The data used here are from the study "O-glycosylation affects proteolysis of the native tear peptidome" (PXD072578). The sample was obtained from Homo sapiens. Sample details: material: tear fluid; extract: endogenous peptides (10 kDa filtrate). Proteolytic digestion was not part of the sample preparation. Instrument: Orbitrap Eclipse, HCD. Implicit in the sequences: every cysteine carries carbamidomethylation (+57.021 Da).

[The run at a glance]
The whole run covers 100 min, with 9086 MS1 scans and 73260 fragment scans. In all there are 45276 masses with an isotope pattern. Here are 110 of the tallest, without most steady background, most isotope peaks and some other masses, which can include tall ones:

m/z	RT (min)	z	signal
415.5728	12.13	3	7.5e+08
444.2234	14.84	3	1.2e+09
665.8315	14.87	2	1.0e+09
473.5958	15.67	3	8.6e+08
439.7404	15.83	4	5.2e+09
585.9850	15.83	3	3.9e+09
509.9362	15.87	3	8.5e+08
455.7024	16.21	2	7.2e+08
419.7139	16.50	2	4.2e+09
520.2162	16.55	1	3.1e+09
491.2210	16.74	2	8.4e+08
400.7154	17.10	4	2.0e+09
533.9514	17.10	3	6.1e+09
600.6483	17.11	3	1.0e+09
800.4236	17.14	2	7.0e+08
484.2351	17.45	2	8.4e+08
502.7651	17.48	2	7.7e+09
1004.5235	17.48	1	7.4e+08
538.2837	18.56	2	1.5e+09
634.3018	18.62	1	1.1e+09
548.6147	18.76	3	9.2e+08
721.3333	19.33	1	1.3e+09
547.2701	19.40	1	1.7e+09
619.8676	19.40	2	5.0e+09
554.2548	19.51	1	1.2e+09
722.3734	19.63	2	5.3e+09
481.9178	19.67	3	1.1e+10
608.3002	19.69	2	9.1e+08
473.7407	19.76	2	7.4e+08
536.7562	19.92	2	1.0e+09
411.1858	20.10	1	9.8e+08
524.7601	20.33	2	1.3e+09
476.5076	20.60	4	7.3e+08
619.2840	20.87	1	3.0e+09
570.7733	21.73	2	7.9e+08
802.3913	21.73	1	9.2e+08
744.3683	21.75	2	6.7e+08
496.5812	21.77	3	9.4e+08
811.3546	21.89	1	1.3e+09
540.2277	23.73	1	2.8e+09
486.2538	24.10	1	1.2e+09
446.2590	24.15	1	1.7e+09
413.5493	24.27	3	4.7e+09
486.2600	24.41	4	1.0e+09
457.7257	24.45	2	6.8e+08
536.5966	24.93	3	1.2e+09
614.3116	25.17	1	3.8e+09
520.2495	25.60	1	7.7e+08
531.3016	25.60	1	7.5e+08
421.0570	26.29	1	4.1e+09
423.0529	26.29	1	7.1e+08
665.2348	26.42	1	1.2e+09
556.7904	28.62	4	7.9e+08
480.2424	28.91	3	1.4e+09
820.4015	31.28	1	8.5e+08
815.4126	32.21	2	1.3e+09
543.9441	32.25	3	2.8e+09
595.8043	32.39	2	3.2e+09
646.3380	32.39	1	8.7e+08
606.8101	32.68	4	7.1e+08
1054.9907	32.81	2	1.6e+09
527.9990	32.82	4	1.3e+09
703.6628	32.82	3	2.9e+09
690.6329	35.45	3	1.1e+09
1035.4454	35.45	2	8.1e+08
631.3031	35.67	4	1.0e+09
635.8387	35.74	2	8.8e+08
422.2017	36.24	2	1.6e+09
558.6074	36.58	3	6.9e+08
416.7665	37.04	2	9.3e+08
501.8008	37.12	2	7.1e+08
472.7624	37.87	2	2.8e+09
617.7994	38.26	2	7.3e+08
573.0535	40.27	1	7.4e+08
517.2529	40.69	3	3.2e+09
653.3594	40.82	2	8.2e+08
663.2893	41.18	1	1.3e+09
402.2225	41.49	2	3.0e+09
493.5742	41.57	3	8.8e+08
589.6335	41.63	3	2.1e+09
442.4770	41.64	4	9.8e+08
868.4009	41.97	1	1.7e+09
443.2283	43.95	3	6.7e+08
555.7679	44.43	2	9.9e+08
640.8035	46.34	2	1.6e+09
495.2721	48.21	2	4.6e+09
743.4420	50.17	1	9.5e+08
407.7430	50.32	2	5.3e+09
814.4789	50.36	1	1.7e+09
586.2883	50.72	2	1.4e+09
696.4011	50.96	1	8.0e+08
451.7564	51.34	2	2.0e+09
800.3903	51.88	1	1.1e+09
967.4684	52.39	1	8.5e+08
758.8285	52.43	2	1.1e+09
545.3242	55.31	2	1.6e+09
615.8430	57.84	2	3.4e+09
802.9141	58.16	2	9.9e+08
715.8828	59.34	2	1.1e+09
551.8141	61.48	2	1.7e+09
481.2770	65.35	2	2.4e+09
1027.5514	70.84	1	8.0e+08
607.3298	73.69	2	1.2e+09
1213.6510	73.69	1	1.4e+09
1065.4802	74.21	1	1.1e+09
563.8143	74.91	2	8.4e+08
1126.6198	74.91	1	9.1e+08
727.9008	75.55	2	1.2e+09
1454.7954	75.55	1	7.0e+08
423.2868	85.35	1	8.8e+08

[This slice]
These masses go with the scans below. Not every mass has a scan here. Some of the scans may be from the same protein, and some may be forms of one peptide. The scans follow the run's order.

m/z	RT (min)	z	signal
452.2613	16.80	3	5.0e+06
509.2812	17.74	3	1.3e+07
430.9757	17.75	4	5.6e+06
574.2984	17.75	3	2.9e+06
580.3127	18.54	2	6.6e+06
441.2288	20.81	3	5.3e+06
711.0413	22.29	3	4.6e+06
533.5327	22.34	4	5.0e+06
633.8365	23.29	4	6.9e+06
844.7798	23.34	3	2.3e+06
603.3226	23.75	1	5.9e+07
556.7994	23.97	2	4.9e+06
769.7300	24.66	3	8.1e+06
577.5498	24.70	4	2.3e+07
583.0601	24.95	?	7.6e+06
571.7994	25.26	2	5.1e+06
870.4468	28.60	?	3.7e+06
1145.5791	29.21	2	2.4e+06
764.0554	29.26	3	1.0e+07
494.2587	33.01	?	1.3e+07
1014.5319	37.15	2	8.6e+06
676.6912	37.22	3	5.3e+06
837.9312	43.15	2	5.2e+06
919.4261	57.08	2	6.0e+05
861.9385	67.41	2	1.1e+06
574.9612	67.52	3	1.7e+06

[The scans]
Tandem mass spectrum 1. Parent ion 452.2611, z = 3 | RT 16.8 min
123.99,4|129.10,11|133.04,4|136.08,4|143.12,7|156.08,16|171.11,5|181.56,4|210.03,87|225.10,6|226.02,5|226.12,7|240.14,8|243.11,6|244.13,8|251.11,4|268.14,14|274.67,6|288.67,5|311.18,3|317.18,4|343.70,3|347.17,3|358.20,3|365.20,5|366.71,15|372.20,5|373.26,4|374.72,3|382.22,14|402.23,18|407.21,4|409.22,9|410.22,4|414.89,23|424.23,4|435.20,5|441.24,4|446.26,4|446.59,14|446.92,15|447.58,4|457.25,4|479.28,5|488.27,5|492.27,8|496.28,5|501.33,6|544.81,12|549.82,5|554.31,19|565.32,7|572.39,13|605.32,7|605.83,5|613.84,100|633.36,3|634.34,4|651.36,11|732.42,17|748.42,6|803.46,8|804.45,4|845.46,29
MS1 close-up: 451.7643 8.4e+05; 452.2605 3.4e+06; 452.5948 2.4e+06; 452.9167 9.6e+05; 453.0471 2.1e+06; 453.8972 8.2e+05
Peaks accounted for:
  244.13 y2
  457.25 y4
  554.31 y5
  651.36 y6
  748.42 y7
  845.46 y8
  565.32 y10²⁺
  613.84 y11²⁺
  226.12 y2-H2O
  382.22 y3-H2O
  634.34 y6-NH3
  605.32 y11-NH3²⁺
  446.26 precursor-H2O³⁺
  446.59 precursor-NH3³⁺
  311.18 PGR internal
  479.28 PQRP internal
  446.92 precursor-NH3³⁺ iso1
Putative IDs:
1) KPQRPPPPGRPQ, 0.99

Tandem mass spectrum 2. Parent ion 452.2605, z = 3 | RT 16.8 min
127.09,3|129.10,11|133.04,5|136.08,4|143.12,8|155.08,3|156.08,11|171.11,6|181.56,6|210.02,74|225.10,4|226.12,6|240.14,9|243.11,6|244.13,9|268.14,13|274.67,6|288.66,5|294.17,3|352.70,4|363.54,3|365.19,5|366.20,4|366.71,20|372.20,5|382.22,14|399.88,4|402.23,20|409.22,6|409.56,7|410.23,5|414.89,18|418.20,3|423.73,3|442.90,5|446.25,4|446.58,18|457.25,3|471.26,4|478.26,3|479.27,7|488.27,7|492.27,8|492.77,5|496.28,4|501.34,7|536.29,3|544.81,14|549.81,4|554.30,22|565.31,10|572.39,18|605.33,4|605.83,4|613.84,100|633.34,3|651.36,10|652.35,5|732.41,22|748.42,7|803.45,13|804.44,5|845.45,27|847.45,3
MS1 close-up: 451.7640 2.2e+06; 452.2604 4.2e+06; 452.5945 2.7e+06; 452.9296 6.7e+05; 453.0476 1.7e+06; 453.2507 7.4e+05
Same precursor as scan 1 and at about the same time. The peaks in common include scan 1's y2, y4, y5, y6, y7, y8, y10²⁺ and y11²⁺.
Peaks accounted for:
  244.13 y2
  457.25 y4
  554.30 y5
  651.36 y6
  748.42 y7
  845.45 y8
  565.31 y10²⁺
  613.84 y11²⁺
  226.12 y2-H2O
  382.22 y3-H2O
  366.20 y7-NH3²⁺
  492.77 y9-NH3²⁺
  605.33 y11-NH3²⁺
  446.58 precursor-NH3³⁺
  479.27 PQRP internal
  605.83 y11-NH3²⁺ iso1
Putative IDs:
1) KPQRPPPPGRPQ, 0.99

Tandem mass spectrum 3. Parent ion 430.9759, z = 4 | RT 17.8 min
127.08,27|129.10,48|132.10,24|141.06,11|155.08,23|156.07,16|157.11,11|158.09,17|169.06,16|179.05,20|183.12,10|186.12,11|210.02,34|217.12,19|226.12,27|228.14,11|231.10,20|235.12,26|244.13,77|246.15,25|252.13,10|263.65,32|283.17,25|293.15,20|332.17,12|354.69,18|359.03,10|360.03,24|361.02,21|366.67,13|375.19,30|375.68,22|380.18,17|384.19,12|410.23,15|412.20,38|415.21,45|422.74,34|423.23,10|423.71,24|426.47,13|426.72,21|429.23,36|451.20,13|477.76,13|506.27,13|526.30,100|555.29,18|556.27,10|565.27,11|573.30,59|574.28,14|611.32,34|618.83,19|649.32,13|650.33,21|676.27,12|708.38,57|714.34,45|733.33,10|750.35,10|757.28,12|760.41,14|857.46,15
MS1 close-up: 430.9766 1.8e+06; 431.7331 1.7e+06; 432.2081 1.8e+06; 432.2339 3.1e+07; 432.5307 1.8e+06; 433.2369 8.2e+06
Peaks accounted for:
  244.13 y2
  526.30 y5
  263.65 y5²⁺
  760.41 y7
  857.46 y8
  429.23 y8²⁺
  477.76 y9²⁺
  506.27 y10²⁺
  618.83 y12²⁺
  384.19 b8²⁺
  169.06 b2-NH3
  565.27 b6-NH3
  750.35 b8-NH3
  375.19 b8-H2O²⁺
  375.68 b8-NH3²⁺
  423.71 b9-H2O²⁺
  158.09 a2
  426.47 precursor-H2O⁴⁺
  426.72 precursor-NH3⁴⁺
  252.13 GPP internal
  283.17 PGK internal
Putative IDs:
1) QGGNKPQGPPPHPGKPQ, 0.90

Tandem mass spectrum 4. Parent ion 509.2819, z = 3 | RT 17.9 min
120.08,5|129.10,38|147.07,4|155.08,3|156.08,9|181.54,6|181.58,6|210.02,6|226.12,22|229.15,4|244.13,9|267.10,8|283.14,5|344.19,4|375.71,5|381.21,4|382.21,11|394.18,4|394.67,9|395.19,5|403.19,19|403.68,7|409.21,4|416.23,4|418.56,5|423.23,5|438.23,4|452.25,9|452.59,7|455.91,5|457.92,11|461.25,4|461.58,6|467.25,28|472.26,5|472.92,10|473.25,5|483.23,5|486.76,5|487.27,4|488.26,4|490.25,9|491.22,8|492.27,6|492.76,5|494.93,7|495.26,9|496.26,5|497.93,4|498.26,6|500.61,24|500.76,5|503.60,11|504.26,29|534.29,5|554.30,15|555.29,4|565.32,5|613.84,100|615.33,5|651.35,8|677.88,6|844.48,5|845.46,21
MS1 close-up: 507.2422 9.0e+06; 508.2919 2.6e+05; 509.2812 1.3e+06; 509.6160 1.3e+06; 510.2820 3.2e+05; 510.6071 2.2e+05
Against scan 1, this peptide measures about 171.06 Da heavier. The peaks in common include scan 1's y2, y5, y6, y8, y10²⁺ and y11²⁺.
Peaks accounted for:
  147.07 y1
  244.13 y2
  554.30 y5
  651.35 y6
  845.46 y8
  423.23 y8²⁺
  565.32 y10²⁺
  613.84 y11²⁺
  677.88 y12²⁺
  486.76 b9²⁺
  226.12 y2-H2O
  492.76 y9-NH3²⁺
  283.14 b3-NH3
  381.21 b7-NH3²⁺
  555.29 b11-NH3²⁺
  503.60 precursor-NH3³⁺
Putative IDs:
1) GNKPQRPPPPGRPQ, 0.99

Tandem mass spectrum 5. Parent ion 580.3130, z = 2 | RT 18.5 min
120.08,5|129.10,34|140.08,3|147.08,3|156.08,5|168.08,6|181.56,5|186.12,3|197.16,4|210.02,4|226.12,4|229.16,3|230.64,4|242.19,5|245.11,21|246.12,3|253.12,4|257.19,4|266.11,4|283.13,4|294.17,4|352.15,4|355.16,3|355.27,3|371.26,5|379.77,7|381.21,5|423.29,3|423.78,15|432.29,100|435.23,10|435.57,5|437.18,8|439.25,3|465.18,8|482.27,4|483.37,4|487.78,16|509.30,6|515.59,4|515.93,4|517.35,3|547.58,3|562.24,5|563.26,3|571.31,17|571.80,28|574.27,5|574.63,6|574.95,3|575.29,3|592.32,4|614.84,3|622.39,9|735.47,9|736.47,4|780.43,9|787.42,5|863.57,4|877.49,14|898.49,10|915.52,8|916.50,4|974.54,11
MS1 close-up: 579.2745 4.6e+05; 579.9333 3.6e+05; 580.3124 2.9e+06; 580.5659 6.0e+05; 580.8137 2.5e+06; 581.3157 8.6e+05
Peaks accounted for:
  245.11 y2
  780.43 y7
  877.49 y8
  439.25 y8²⁺
  974.54 y9
  487.78 y9²⁺
  787.42 b8
  915.52 b9
  168.08 b2-H2O
  266.11 b3-NH3
  898.49 b9-NH3
  571.31 precursor-H2O²⁺
  571.80 precursor-NH3²⁺
Putative IDs:
1) QGPPPRPGKPE, 0.99

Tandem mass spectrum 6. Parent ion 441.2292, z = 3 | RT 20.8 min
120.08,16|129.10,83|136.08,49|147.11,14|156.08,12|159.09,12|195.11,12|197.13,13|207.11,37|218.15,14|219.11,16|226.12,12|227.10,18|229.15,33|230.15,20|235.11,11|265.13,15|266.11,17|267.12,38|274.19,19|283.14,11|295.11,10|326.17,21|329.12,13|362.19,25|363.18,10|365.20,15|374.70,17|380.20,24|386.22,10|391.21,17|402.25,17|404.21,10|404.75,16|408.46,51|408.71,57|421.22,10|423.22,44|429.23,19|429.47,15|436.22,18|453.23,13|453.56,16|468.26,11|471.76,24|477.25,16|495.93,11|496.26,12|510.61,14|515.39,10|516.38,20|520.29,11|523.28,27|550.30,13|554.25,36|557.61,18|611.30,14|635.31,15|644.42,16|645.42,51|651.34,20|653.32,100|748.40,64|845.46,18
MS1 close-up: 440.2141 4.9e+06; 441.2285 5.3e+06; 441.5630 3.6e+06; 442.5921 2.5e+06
Peaks accounted for:
  156.08 y1
  523.28 y5
  651.34 y6
  326.17 y6²⁺
  748.40 y7
  374.70 y7²⁺
  845.46 y8
  423.22 y8²⁺
  471.76 y9²⁺
  520.29 y10²⁺
  283.14 b3
  380.20 b4
  477.25 b5
  265.13 b3-H2O
  266.11 b3-NH3
  362.19 b4-H2O
Putative IDs:
1) QGPPPPPQGGRPH, 0.99

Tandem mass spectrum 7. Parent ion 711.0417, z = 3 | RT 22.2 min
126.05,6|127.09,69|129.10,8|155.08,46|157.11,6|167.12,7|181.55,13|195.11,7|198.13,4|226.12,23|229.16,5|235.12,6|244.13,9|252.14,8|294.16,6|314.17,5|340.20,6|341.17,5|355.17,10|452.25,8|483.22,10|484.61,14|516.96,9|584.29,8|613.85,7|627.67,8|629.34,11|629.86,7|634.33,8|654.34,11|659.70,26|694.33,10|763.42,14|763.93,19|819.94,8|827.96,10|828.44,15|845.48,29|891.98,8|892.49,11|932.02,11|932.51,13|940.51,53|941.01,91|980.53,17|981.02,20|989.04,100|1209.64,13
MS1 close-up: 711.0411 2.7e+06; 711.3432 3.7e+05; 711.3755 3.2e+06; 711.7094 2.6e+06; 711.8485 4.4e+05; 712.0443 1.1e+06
Relative to scan 1, this peptide measures about 776.34 Da heavier. The peaks in common include scan 1's y2, y8 and y11²⁺.
Peaks accounted for:
  244.13 y2
  845.48 y8
  613.85 y11²⁺
  763.42 y14²⁺
  827.96 y15²⁺
  891.98 y16²⁺
  940.51 y17²⁺
  989.04 y18²⁺
  659.70 y18³⁺
  155.08 b2
  252.14 b3
  226.12 y2-H2O
  634.33 y6-NH3
  828.44 y8-NH3
  1209.64 y11-NH3
  980.53 y18-NH3²⁺
  127.09 a2
  167.12 PP-CO internal
  195.11 PP internal
  340.20 NKP internal
  355.17 PQE internal
  763.93 y14²⁺ iso1
  941.01 y17²⁺ iso1
Putative IDs:
1) GPPPQEGNKPQRPPPPGRPQ, 0.90

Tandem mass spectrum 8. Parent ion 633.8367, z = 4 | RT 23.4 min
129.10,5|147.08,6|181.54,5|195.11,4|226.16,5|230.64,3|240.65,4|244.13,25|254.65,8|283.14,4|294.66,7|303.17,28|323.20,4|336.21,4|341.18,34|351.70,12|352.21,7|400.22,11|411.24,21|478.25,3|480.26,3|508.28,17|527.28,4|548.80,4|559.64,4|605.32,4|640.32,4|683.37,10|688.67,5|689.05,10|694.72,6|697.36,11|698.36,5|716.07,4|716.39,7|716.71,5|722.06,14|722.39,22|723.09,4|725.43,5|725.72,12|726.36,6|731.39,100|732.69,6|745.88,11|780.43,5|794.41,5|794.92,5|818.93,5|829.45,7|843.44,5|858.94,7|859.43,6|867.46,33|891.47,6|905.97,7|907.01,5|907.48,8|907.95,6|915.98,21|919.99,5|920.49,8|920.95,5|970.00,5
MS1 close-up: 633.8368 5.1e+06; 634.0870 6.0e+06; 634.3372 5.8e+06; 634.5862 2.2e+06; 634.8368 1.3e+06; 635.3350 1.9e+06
Peaks accounted for:
  147.08 y1
  244.13 y2
  341.18 y3
  818.93 y15²⁺
  867.46 y16²⁺
  915.98 y17²⁺
  226.16 b2
  411.24 b4
  508.28 b5
  254.65 b5²⁺
  303.17 b6²⁺
  351.70 b7²⁺
  400.22 b8²⁺
  891.47 b17²⁺
  731.39 b21³⁺
  858.94 y16-NH3²⁺
  907.48 y17-NH3²⁺
  336.21 b3-H2O
  294.66 b6-NH3²⁺
  195.11 PP internal
  283.14 PQG internal
Putative IDs:
1) KPQGPPPPPQGGRPHRPPQGQPPQ, 0.90

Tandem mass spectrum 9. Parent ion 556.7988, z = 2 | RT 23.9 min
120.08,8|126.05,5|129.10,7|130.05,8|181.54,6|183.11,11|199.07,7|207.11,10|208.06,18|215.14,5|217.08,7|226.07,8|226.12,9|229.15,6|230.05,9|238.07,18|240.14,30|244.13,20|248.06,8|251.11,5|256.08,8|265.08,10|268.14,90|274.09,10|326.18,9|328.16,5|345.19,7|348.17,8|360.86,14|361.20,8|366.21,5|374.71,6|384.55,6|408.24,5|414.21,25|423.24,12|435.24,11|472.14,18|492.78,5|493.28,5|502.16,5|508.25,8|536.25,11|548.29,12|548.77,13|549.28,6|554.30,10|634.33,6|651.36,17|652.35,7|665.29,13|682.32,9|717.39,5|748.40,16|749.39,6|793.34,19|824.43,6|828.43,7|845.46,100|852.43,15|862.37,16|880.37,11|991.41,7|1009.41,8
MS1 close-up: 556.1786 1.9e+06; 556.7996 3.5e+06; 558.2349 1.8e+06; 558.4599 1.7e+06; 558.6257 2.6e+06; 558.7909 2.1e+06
Relative to scan 2, this peptide measures about 242.18 Da lighter. Recurring here: scan 2's y2, y5, y6, y7 and y8.
Peaks accounted for:
  244.13 y2
  554.30 y5
  651.36 y6
  326.18 y6²⁺
  748.40 y7
  374.71 y7²⁺
  845.46 y8
  423.24 y8²⁺
  268.14 b2
  435.24 b8²⁺
  130.05 y1-NH3
  226.12 y2-H2O
  634.33 y6-NH3
  828.43 y8-NH3
  492.78 y9-NH3²⁺
  251.11 b2-NH3
  348.17 b3-NH3
  852.43 b8-NH3
  240.14 a2
  548.29 precursor-NH3²⁺
  493.28 y9-NH3²⁺ iso1
Putative IDs:
1) [Gln->pyro-Glu]-QRPPPPGRPQ, 0.99

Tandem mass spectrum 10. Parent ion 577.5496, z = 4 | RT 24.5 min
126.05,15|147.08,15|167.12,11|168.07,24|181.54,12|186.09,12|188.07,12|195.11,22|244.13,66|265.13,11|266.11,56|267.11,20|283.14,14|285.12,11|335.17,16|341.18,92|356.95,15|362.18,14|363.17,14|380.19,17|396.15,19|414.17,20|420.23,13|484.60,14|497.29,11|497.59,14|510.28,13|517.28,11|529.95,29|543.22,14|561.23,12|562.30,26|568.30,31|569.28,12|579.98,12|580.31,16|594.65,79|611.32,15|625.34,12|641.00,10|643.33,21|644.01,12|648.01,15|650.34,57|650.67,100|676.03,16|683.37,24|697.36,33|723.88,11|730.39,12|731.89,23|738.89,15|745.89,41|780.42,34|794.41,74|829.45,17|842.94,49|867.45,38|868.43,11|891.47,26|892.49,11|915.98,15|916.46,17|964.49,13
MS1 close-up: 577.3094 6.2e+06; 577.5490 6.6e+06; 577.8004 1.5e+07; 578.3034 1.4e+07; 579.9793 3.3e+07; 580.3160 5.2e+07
Compared with scan 8, this peptide measures about 225.15 Da lighter. Shared peaks include scan 8's y1, y2, y3, y16²⁺ and y17²⁺. Shifted by that mass: scan 8's b4 to 186.09 (b2 here), b5 to 283.14 (b3 here).
Peaks accounted for:
  147.08 y1
  244.13 y2
  341.18 y3
  867.45 y16²⁺
  915.98 y17²⁺
  964.49 y18²⁺
  643.33 y18³⁺
  186.09 b2
  283.14 b3
  380.19 b4
  730.39 b14²⁺
  891.47 b17²⁺
  594.65 b17³⁺
  611.32 y11-NH3²⁺
  168.07 b2-H2O
  265.13 b3-H2O
  266.11 b3-NH3
  362.18 b4-H2O
  363.17 b4-NH3
  420.23 PPPQ internal
  517.28 PPPPQ internal
Putative IDs:
1) QGPPPPPQGGRPHRPPQGQPPQ, 0.90

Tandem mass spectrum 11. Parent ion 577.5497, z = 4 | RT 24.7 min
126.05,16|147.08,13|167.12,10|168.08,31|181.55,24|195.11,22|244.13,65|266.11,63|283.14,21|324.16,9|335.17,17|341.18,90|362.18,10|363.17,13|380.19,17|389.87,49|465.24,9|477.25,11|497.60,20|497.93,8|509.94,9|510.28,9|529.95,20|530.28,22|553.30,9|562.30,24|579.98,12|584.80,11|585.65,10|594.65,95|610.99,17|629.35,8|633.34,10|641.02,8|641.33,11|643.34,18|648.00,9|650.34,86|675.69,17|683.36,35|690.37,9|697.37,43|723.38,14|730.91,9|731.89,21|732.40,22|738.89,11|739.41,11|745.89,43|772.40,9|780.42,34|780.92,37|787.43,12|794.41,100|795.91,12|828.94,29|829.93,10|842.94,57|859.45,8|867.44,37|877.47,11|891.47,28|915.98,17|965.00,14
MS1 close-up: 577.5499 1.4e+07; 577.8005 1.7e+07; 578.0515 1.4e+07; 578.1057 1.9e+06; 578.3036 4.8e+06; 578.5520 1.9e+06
Same precursor as scan 10 and at about the same time. Recurring here: scan 10's b17²⁺, b17³⁺, y1, y2, y3, y16²⁺, y17²⁺ and y18³⁺.
Peaks accounted for:
  147.08 y1
  244.13 y2
  341.18 y3
  867.44 y16²⁺
  915.98 y17²⁺
  610.99 y17³⁺
  643.34 y18³⁺
  675.69 y19³⁺
  283.14 b3
  380.19 b4
  477.25 b5
  891.47 b17²⁺
  594.65 b17³⁺
  324.16 y3-NH3
  168.08 b2-H2O
  266.11 b3-NH3
  362.18 b4-H2O
  363.17 b4-NH3
Putative IDs:
1) QGPPPPPQGGRPHRPPQGQPPQ, 0.90

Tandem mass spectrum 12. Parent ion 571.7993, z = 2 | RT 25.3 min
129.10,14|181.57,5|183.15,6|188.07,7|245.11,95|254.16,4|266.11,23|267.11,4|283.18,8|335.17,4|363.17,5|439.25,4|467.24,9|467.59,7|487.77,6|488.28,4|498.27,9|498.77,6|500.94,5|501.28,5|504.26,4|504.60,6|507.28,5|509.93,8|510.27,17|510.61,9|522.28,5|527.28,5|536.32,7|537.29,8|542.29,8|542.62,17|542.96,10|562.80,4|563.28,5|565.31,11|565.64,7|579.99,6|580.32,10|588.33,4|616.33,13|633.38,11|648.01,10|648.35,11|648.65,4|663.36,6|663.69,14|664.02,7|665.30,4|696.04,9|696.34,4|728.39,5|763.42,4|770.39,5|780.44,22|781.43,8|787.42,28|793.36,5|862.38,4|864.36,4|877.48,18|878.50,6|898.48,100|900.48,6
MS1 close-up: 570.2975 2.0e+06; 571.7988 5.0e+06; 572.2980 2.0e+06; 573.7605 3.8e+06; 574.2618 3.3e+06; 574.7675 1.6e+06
Compared with scan 5, this peptide measures about 17.03 Da lighter. Recurring here: scan 5's y2, y7, y8, y8²⁺ and y9²⁺. Moved by the same mass: scan 5's b8 to 770.39, b9 to 898.48.
Peaks accounted for:
  245.11 y2
  527.28 y5
  780.44 y7
  877.48 y8
  439.25 y8²⁺
  487.77 y9²⁺
  266.11 b3
  363.17 b4
  616.33 b6
  770.39 b8
  898.48 b9
  498.27 b10²⁺
  763.42 y7-NH3
  507.28 y10-H2O²⁺
  696.34 b7-NH3
  335.17 a4
  562.80 precursor-H2O²⁺
  563.28 precursor-NH3²⁺
  283.18 PGK internal
Putative IDs:
1) [Gln->pyro-Glu]-QGPPPRPGKPE, 0.99

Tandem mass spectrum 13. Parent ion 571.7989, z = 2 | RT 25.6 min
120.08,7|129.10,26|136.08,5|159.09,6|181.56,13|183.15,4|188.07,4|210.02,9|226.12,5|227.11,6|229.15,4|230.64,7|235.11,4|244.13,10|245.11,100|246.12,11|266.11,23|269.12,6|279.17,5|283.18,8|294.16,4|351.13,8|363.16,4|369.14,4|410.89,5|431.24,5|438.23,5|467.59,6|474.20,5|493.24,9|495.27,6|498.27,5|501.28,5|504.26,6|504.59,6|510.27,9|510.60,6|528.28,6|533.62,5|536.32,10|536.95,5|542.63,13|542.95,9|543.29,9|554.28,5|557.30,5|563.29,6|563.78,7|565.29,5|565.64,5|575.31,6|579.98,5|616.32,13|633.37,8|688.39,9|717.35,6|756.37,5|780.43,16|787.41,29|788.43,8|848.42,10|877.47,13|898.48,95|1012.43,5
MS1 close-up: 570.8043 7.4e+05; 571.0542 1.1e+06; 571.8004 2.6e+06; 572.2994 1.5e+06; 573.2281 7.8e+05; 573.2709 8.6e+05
The same precursor as scan 12 and at about the same time. Shared peaks include scan 12's b3, b4, b6, b9, b10²⁺, y2, y7 and y8.
Peaks accounted for:
  245.11 y2
  780.43 y7
  877.47 y8
  266.11 b3
  363.16 b4
  616.32 b6
  898.48 b9
  498.27 b10²⁺
  227.11 y2-H2O
  563.29 precursor-NH3²⁺
  283.18 PGK internal
Putative IDs:
1) [Gln->pyro-Glu]-QGPPPRPGKPE, 0.95

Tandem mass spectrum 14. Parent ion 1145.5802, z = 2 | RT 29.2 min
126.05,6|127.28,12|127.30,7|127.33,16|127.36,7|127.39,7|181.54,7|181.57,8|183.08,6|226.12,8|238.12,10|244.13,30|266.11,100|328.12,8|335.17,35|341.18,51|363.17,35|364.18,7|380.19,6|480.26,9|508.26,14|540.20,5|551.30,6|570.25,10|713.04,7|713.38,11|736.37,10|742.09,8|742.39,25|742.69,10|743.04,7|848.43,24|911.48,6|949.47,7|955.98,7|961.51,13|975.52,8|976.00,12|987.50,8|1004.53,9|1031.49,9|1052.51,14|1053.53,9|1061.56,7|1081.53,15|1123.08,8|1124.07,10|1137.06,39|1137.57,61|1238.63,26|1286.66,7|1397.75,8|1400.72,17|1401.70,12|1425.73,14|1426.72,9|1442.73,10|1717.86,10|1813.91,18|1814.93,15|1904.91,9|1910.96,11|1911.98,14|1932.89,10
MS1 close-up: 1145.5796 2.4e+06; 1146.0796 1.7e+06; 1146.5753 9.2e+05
Relative to scan 10, this peptide measures about 17.02 Da lighter. Shared peaks include scan 10's y2 and y3. Moved by the same mass: that scan's b3 to 266.11, b4 to 363.17.
Peaks accounted for:
  244.13 y2
  341.18 y3
  848.43 y8
  1004.53 y9
  1238.63 y11
  1061.56 y20²⁺
  266.11 b3
  363.17 b4
  1052.51 b11
  1286.66 b13
  1442.73 b14
  911.48 b18²⁺
  987.50 y9-NH3
  1813.91 y17-NH3
  1910.96 y18-NH3
  955.98 y18-NH3²⁺
  1081.53 y21-NH3²⁺
  1425.73 b14-NH3
  238.12 a3
  335.17 a4
  1137.06 precursor-NH3²⁺
  380.19 PPQG internal
  1137.57 precursor-NH3²⁺ iso1
Putative IDs:
1) [Gln->pyro-Glu]-QGPPPPPQGGRPHRPPQGQPPQ, 0.90

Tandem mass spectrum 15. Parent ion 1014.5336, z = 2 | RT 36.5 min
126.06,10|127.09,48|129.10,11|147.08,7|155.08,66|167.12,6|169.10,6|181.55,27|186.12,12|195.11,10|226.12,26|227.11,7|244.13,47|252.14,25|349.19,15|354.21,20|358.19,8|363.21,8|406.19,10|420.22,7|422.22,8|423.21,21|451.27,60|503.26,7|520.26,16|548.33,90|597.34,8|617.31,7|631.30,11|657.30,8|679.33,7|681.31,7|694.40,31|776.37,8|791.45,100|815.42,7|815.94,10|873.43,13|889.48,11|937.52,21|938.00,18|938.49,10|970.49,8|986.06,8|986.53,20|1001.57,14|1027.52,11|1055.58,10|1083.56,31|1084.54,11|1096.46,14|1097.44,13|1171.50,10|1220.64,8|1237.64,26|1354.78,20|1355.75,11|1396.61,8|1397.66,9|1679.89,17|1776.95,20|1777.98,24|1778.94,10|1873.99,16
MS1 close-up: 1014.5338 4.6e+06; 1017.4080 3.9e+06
Peaks accounted for:
  147.08 y1
  244.13 y2
  597.34 y6
  694.40 y7
  791.45 y8
  1001.57 y10
  1354.78 y13
  1679.89 y17
  1776.95 y18
  1873.99 y19
  937.52 y19²⁺
  155.08 b2
  252.14 b3
  349.19 b4
  503.26 b6
  1027.52 b11
  1237.64 b13
  226.12 y2-H2O
  657.30 b8-NH3
  1220.64 b13-NH3
  127.09 a2
  169.10 PA internal
  195.11 PP internal
  363.21 PPPA internal
  420.22 PPPAG internal
  451.27 PPAGK internal
  520.26 PPPGGN internal
  548.33 PPPAGK internal
Putative IDs:
1) GPPPPGGNPQQPLPPPAGKPQ, 0.98

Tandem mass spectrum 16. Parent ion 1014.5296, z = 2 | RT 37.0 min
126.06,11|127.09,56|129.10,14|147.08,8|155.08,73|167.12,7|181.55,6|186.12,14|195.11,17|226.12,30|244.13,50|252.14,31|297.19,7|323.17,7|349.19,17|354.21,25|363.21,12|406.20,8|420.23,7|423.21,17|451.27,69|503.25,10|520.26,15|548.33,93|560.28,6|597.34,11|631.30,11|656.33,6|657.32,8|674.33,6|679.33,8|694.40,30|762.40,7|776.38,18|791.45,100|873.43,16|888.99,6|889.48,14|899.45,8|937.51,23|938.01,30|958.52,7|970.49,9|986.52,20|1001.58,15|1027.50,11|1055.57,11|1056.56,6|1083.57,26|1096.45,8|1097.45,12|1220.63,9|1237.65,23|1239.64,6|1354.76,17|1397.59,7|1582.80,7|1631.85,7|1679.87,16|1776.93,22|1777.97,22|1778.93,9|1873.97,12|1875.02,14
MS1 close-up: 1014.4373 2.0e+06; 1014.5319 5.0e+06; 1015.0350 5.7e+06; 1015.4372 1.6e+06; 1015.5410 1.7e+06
Same precursor as scan 15 and at about the same time. Recurring here: scan 15's y7, y8, y10, y13, y17, y18, y19 and y19²⁺.
Peaks accounted for:
  147.08 y1
  244.13 y2
  597.34 y6
  694.40 y7
  791.45 y8
  1001.58 y10
  1354.76 y13
  1679.87 y17
  1776.93 y18
  888.99 y18²⁺
  1873.97 y19
  937.51 y19²⁺
  155.08 b2
  252.14 b3
  349.19 b4
  560.28 b7
  674.33 b8
  899.45 b10
  1027.50 b11
  1237.65 b13
  226.12 y2-H2O
  656.33 b8-H2O
  1220.63 b13-NH3
  1582.80 b17-NH3
  127.09 a2
  167.12 PP-CO internal
  186.12 GK internal
  195.11 PP internal
  323.17 PPAG internal
  363.21 PPPA internal
  451.27 PPAGK internal
  548.33 PPPAGK internal
  938.01 y19²⁺ iso1
Putative IDs:
1) GPPPPGGNPQQPLPPPAGKPQ, 0.99

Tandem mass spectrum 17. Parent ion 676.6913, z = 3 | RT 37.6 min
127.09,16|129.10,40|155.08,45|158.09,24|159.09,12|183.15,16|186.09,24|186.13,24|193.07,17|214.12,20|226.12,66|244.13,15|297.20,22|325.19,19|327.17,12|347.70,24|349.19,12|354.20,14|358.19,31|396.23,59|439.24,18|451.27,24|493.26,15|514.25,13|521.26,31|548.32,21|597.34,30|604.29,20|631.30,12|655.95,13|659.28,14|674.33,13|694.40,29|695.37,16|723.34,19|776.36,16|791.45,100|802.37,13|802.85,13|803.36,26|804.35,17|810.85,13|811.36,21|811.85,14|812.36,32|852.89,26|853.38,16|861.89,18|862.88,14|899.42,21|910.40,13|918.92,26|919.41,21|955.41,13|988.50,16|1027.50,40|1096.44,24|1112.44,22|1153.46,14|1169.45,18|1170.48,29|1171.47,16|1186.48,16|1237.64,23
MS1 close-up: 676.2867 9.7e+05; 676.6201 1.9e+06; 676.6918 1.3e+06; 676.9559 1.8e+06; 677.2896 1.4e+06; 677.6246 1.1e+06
Same neutral mass as scan 15, at another charge. Shared peaks include scan 15's b2, b4, b11, b13, y2, y6, y7 and y8.
Peaks accounted for:
  244.13 y2
  597.34 y6
  694.40 y7
  347.70 y7²⁺
  791.45 y8
  396.23 y8²⁺
  155.08 b2
  349.19 b4
  674.33 b8
  1027.50 b11
  1237.64 b13
  226.12 y2-H2O
  127.09 a2
  451.27 PPAGK internal
  548.32 PPPAGK internal
Putative IDs:
1) GPPPPGGNPQQPLPPPAGKPQ, 0.90

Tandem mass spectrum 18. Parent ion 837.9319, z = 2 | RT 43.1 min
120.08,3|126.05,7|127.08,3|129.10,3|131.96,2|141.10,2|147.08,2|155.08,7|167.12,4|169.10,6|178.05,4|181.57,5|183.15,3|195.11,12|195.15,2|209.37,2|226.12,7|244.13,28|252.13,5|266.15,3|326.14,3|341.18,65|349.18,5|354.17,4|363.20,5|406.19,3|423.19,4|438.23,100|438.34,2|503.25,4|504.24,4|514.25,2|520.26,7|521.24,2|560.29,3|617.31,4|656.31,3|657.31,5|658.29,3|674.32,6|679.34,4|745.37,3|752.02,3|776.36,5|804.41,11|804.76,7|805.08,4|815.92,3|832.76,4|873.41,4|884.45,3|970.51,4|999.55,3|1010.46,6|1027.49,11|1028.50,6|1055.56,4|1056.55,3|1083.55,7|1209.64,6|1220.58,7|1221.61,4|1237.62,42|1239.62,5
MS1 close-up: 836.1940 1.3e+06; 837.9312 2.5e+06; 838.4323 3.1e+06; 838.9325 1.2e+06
Relative to scan 16, the neutral mass is about 353.20 Da lighter. Recurring here: scan 16's b2, b3, b4, b8, b11 and b13.
Peaks accounted for:
  147.08 y2
  244.13 y3
  341.18 y4
  438.23 y5
  155.08 b2
  252.13 b3
  349.18 b4
  674.32 b8
  1027.49 b11
  1237.62 b13
  226.12 y3-H2O
  656.31 b8-H2O
  1010.46 b11-NH3
  127.08 a2
  141.10 PA-CO internal
  167.12 PP-CO internal
  169.10 PA internal
  195.11 PP internal
  266.15 PPA internal
  326.14 PGGN internal
  354.17 PQQ internal
  363.20 PPPA internal
  423.19 PPGGN internal
Putative IDs:
1) GPPPPGGNPQQPLPPPAG, 0.99

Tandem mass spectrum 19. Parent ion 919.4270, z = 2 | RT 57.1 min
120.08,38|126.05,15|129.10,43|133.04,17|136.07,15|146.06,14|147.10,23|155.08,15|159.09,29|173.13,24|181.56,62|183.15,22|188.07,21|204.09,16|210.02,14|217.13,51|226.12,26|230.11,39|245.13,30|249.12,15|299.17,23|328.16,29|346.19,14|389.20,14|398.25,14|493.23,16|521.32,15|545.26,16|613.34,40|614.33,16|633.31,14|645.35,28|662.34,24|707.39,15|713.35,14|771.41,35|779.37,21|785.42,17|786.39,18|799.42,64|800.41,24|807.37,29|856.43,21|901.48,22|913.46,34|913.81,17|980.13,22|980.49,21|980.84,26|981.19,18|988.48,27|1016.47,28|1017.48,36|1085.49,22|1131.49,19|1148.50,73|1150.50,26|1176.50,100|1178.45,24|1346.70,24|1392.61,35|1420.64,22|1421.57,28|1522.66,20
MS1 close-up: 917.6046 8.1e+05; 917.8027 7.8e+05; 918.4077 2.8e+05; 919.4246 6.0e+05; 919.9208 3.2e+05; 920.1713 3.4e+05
Peaks accounted for:
  662.34 y6
  398.25 b3
  613.34 b6
  799.42 b7
  856.43 b8
  1016.47 b9
  1176.50 b10
  1420.64 b12
  988.48 a9
  1148.50 a10
  120.08 imm F
  133.04 imm C(cam)
  159.09 imm W
Putative IDs:
1) RLQSGAWGCCPFTQAV, 0.90

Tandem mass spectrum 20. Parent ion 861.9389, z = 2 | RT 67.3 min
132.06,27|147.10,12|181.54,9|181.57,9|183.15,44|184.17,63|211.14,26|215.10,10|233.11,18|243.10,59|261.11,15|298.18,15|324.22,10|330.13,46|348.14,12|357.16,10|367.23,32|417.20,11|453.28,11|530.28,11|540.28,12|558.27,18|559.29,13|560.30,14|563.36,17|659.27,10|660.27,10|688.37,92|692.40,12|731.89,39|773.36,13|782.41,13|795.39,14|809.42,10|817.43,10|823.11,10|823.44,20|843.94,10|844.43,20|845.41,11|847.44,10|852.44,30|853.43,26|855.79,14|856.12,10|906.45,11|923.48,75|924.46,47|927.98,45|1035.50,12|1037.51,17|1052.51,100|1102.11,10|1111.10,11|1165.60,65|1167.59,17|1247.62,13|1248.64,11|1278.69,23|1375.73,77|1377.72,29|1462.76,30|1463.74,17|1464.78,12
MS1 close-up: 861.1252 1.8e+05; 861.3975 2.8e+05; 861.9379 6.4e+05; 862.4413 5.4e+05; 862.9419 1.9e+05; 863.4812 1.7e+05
Peaks accounted for:
  348.14 y3
  558.27 y5
  1052.51 b9
  1165.60 b10
  1278.69 b11
  1375.73 b12
  688.37 b12²⁺
  330.13 y3-H2O
  540.28 b5-H2O
  1035.50 b9-NH3
  853.43 precursor-NH3²⁺
Putative IDs:
1) RDSKAYSMILLPAEE, 0.80

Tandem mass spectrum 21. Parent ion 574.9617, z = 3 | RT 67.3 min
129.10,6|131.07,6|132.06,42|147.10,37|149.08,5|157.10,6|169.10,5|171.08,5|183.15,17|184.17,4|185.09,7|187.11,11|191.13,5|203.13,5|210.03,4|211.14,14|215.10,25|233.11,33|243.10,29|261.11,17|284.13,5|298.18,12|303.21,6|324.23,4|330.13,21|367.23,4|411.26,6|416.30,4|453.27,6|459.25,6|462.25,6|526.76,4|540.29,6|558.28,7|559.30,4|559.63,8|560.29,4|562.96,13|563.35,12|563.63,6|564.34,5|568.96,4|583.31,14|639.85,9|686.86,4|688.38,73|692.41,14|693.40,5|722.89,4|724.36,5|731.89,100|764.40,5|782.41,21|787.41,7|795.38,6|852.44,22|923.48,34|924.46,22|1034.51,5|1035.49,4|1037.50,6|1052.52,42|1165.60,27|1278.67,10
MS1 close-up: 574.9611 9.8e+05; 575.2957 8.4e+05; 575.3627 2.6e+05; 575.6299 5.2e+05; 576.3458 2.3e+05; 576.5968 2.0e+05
Peaks accounted for:
  558.28 y5
  1052.52 b9
  526.76 b9²⁺
  1165.60 b10
  583.31 b10²⁺
  1278.67 b11
  639.85 b11²⁺
  688.38 b12²⁺
  330.13 y3-H2O
  540.29 b5-H2O
  1034.51 b9-H2O
  1035.49 b9-NH3
  568.96 precursor-H2O³⁺
  324.23 LLP internal
Putative IDs:
1) RDSKAYSMILLPAEE, 0.90

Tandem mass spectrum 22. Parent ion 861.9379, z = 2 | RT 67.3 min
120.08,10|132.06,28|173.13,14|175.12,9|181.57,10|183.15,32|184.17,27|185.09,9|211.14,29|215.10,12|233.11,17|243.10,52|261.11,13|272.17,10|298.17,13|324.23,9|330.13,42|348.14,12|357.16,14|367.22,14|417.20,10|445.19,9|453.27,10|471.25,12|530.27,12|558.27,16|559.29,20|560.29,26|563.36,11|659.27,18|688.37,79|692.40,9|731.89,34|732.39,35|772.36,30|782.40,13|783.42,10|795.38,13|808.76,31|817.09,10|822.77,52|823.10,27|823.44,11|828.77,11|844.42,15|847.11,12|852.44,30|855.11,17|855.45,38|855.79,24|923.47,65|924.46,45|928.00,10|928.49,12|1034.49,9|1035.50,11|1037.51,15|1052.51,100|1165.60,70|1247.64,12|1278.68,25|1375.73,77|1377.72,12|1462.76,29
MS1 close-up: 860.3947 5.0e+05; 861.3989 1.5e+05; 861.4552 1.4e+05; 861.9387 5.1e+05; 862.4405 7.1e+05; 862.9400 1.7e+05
The same neutral mass as scan 21, at another charge and at about the same time. The peaks in common include that scan's b9, b10, b11, b12²⁺ and y5.
Peaks accounted for:
  348.14 y3
  445.19 y4
  558.27 y5
  1052.51 b9
  1165.60 b10
  1278.68 b11
  1375.73 b12
  688.37 b12²⁺
  330.13 y3-H2O
  1035.50 b9-NH3
Putative IDs:
1) RDSKAYSMILLPAEE, 0.90

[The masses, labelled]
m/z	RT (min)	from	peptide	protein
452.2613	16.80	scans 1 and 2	KPQRPPPPGRPQ	PRB3
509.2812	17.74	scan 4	GNKPQRPPPPGRPQ	PRB3
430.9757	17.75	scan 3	QGGNKPQGPPPHPGKPQ	PRB3
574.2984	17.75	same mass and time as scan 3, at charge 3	QGGNKPQGPPPHPGKPQ	PRB3
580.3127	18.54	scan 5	QGPPPRPGKPE	PRB3
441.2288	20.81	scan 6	QGPPPPPQGGRPH	PRB3
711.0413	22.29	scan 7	GPPPQEGNKPQRPPPPGRPQ	PRB3
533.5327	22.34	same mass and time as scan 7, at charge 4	GPPPQEGNKPQRPPPPGRPQ	PRB3
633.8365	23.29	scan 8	KPQGPPPPPQGGRPHRPPQGQPPQ	PRB3
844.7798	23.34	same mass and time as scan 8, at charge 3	KPQGPPPPPQGGRPHRPPQGQPPQ	PRB3
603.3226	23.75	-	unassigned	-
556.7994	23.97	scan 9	[Gln->pyro-Glu]-QRPPPPGRPQ	PRB3
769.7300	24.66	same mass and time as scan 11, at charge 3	QGPPPPPQGGRPHRPPQGQPPQ	PRB3
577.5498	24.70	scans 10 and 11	QGPPPPPQGGRPHRPPQGQPPQ	PRB3
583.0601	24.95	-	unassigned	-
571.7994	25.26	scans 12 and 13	[Gln->pyro-Glu]-QGPPPRPGKPE	PRB3
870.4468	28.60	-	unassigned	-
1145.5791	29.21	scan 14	[Gln->pyro-Glu]-QGPPPPPQGGRPHRPPQGQPPQ	PRB3
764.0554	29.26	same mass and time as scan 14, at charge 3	[Gln->pyro-Glu]-QGPPPPPQGGRPHRPPQGQPPQ	PRB3
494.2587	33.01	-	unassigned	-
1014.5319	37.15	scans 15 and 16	GPPPPGGNPQQPLPPPAGKPQ	PRB3
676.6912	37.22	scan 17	GPPPPGGNPQQPLPPPAGKPQ	PRB3
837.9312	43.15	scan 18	GPPPPGGNPQQPLPPPAG	PRB3
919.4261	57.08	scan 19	RLQSGAWGCCPFTQAV	GRN
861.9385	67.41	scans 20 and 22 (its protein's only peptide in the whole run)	RDSKAYSMILLPAEE	CARMIL2 (rests on one peptide)
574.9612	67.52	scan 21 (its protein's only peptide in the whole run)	RDSKAYSMILLPAEE	CARMIL2 (rests on one peptide)

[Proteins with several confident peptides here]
- Scans 1, 2, 3, 4, 5, 6, 7, 8, 9, 10, 11, 12, 13, 14, 15, 16, 17 and 18: 11 peptides of Basic salivary proline-rich protein 3 (PRB3, Q04118). These scans cover residues 69-79 and 273-351 of its 351 residues.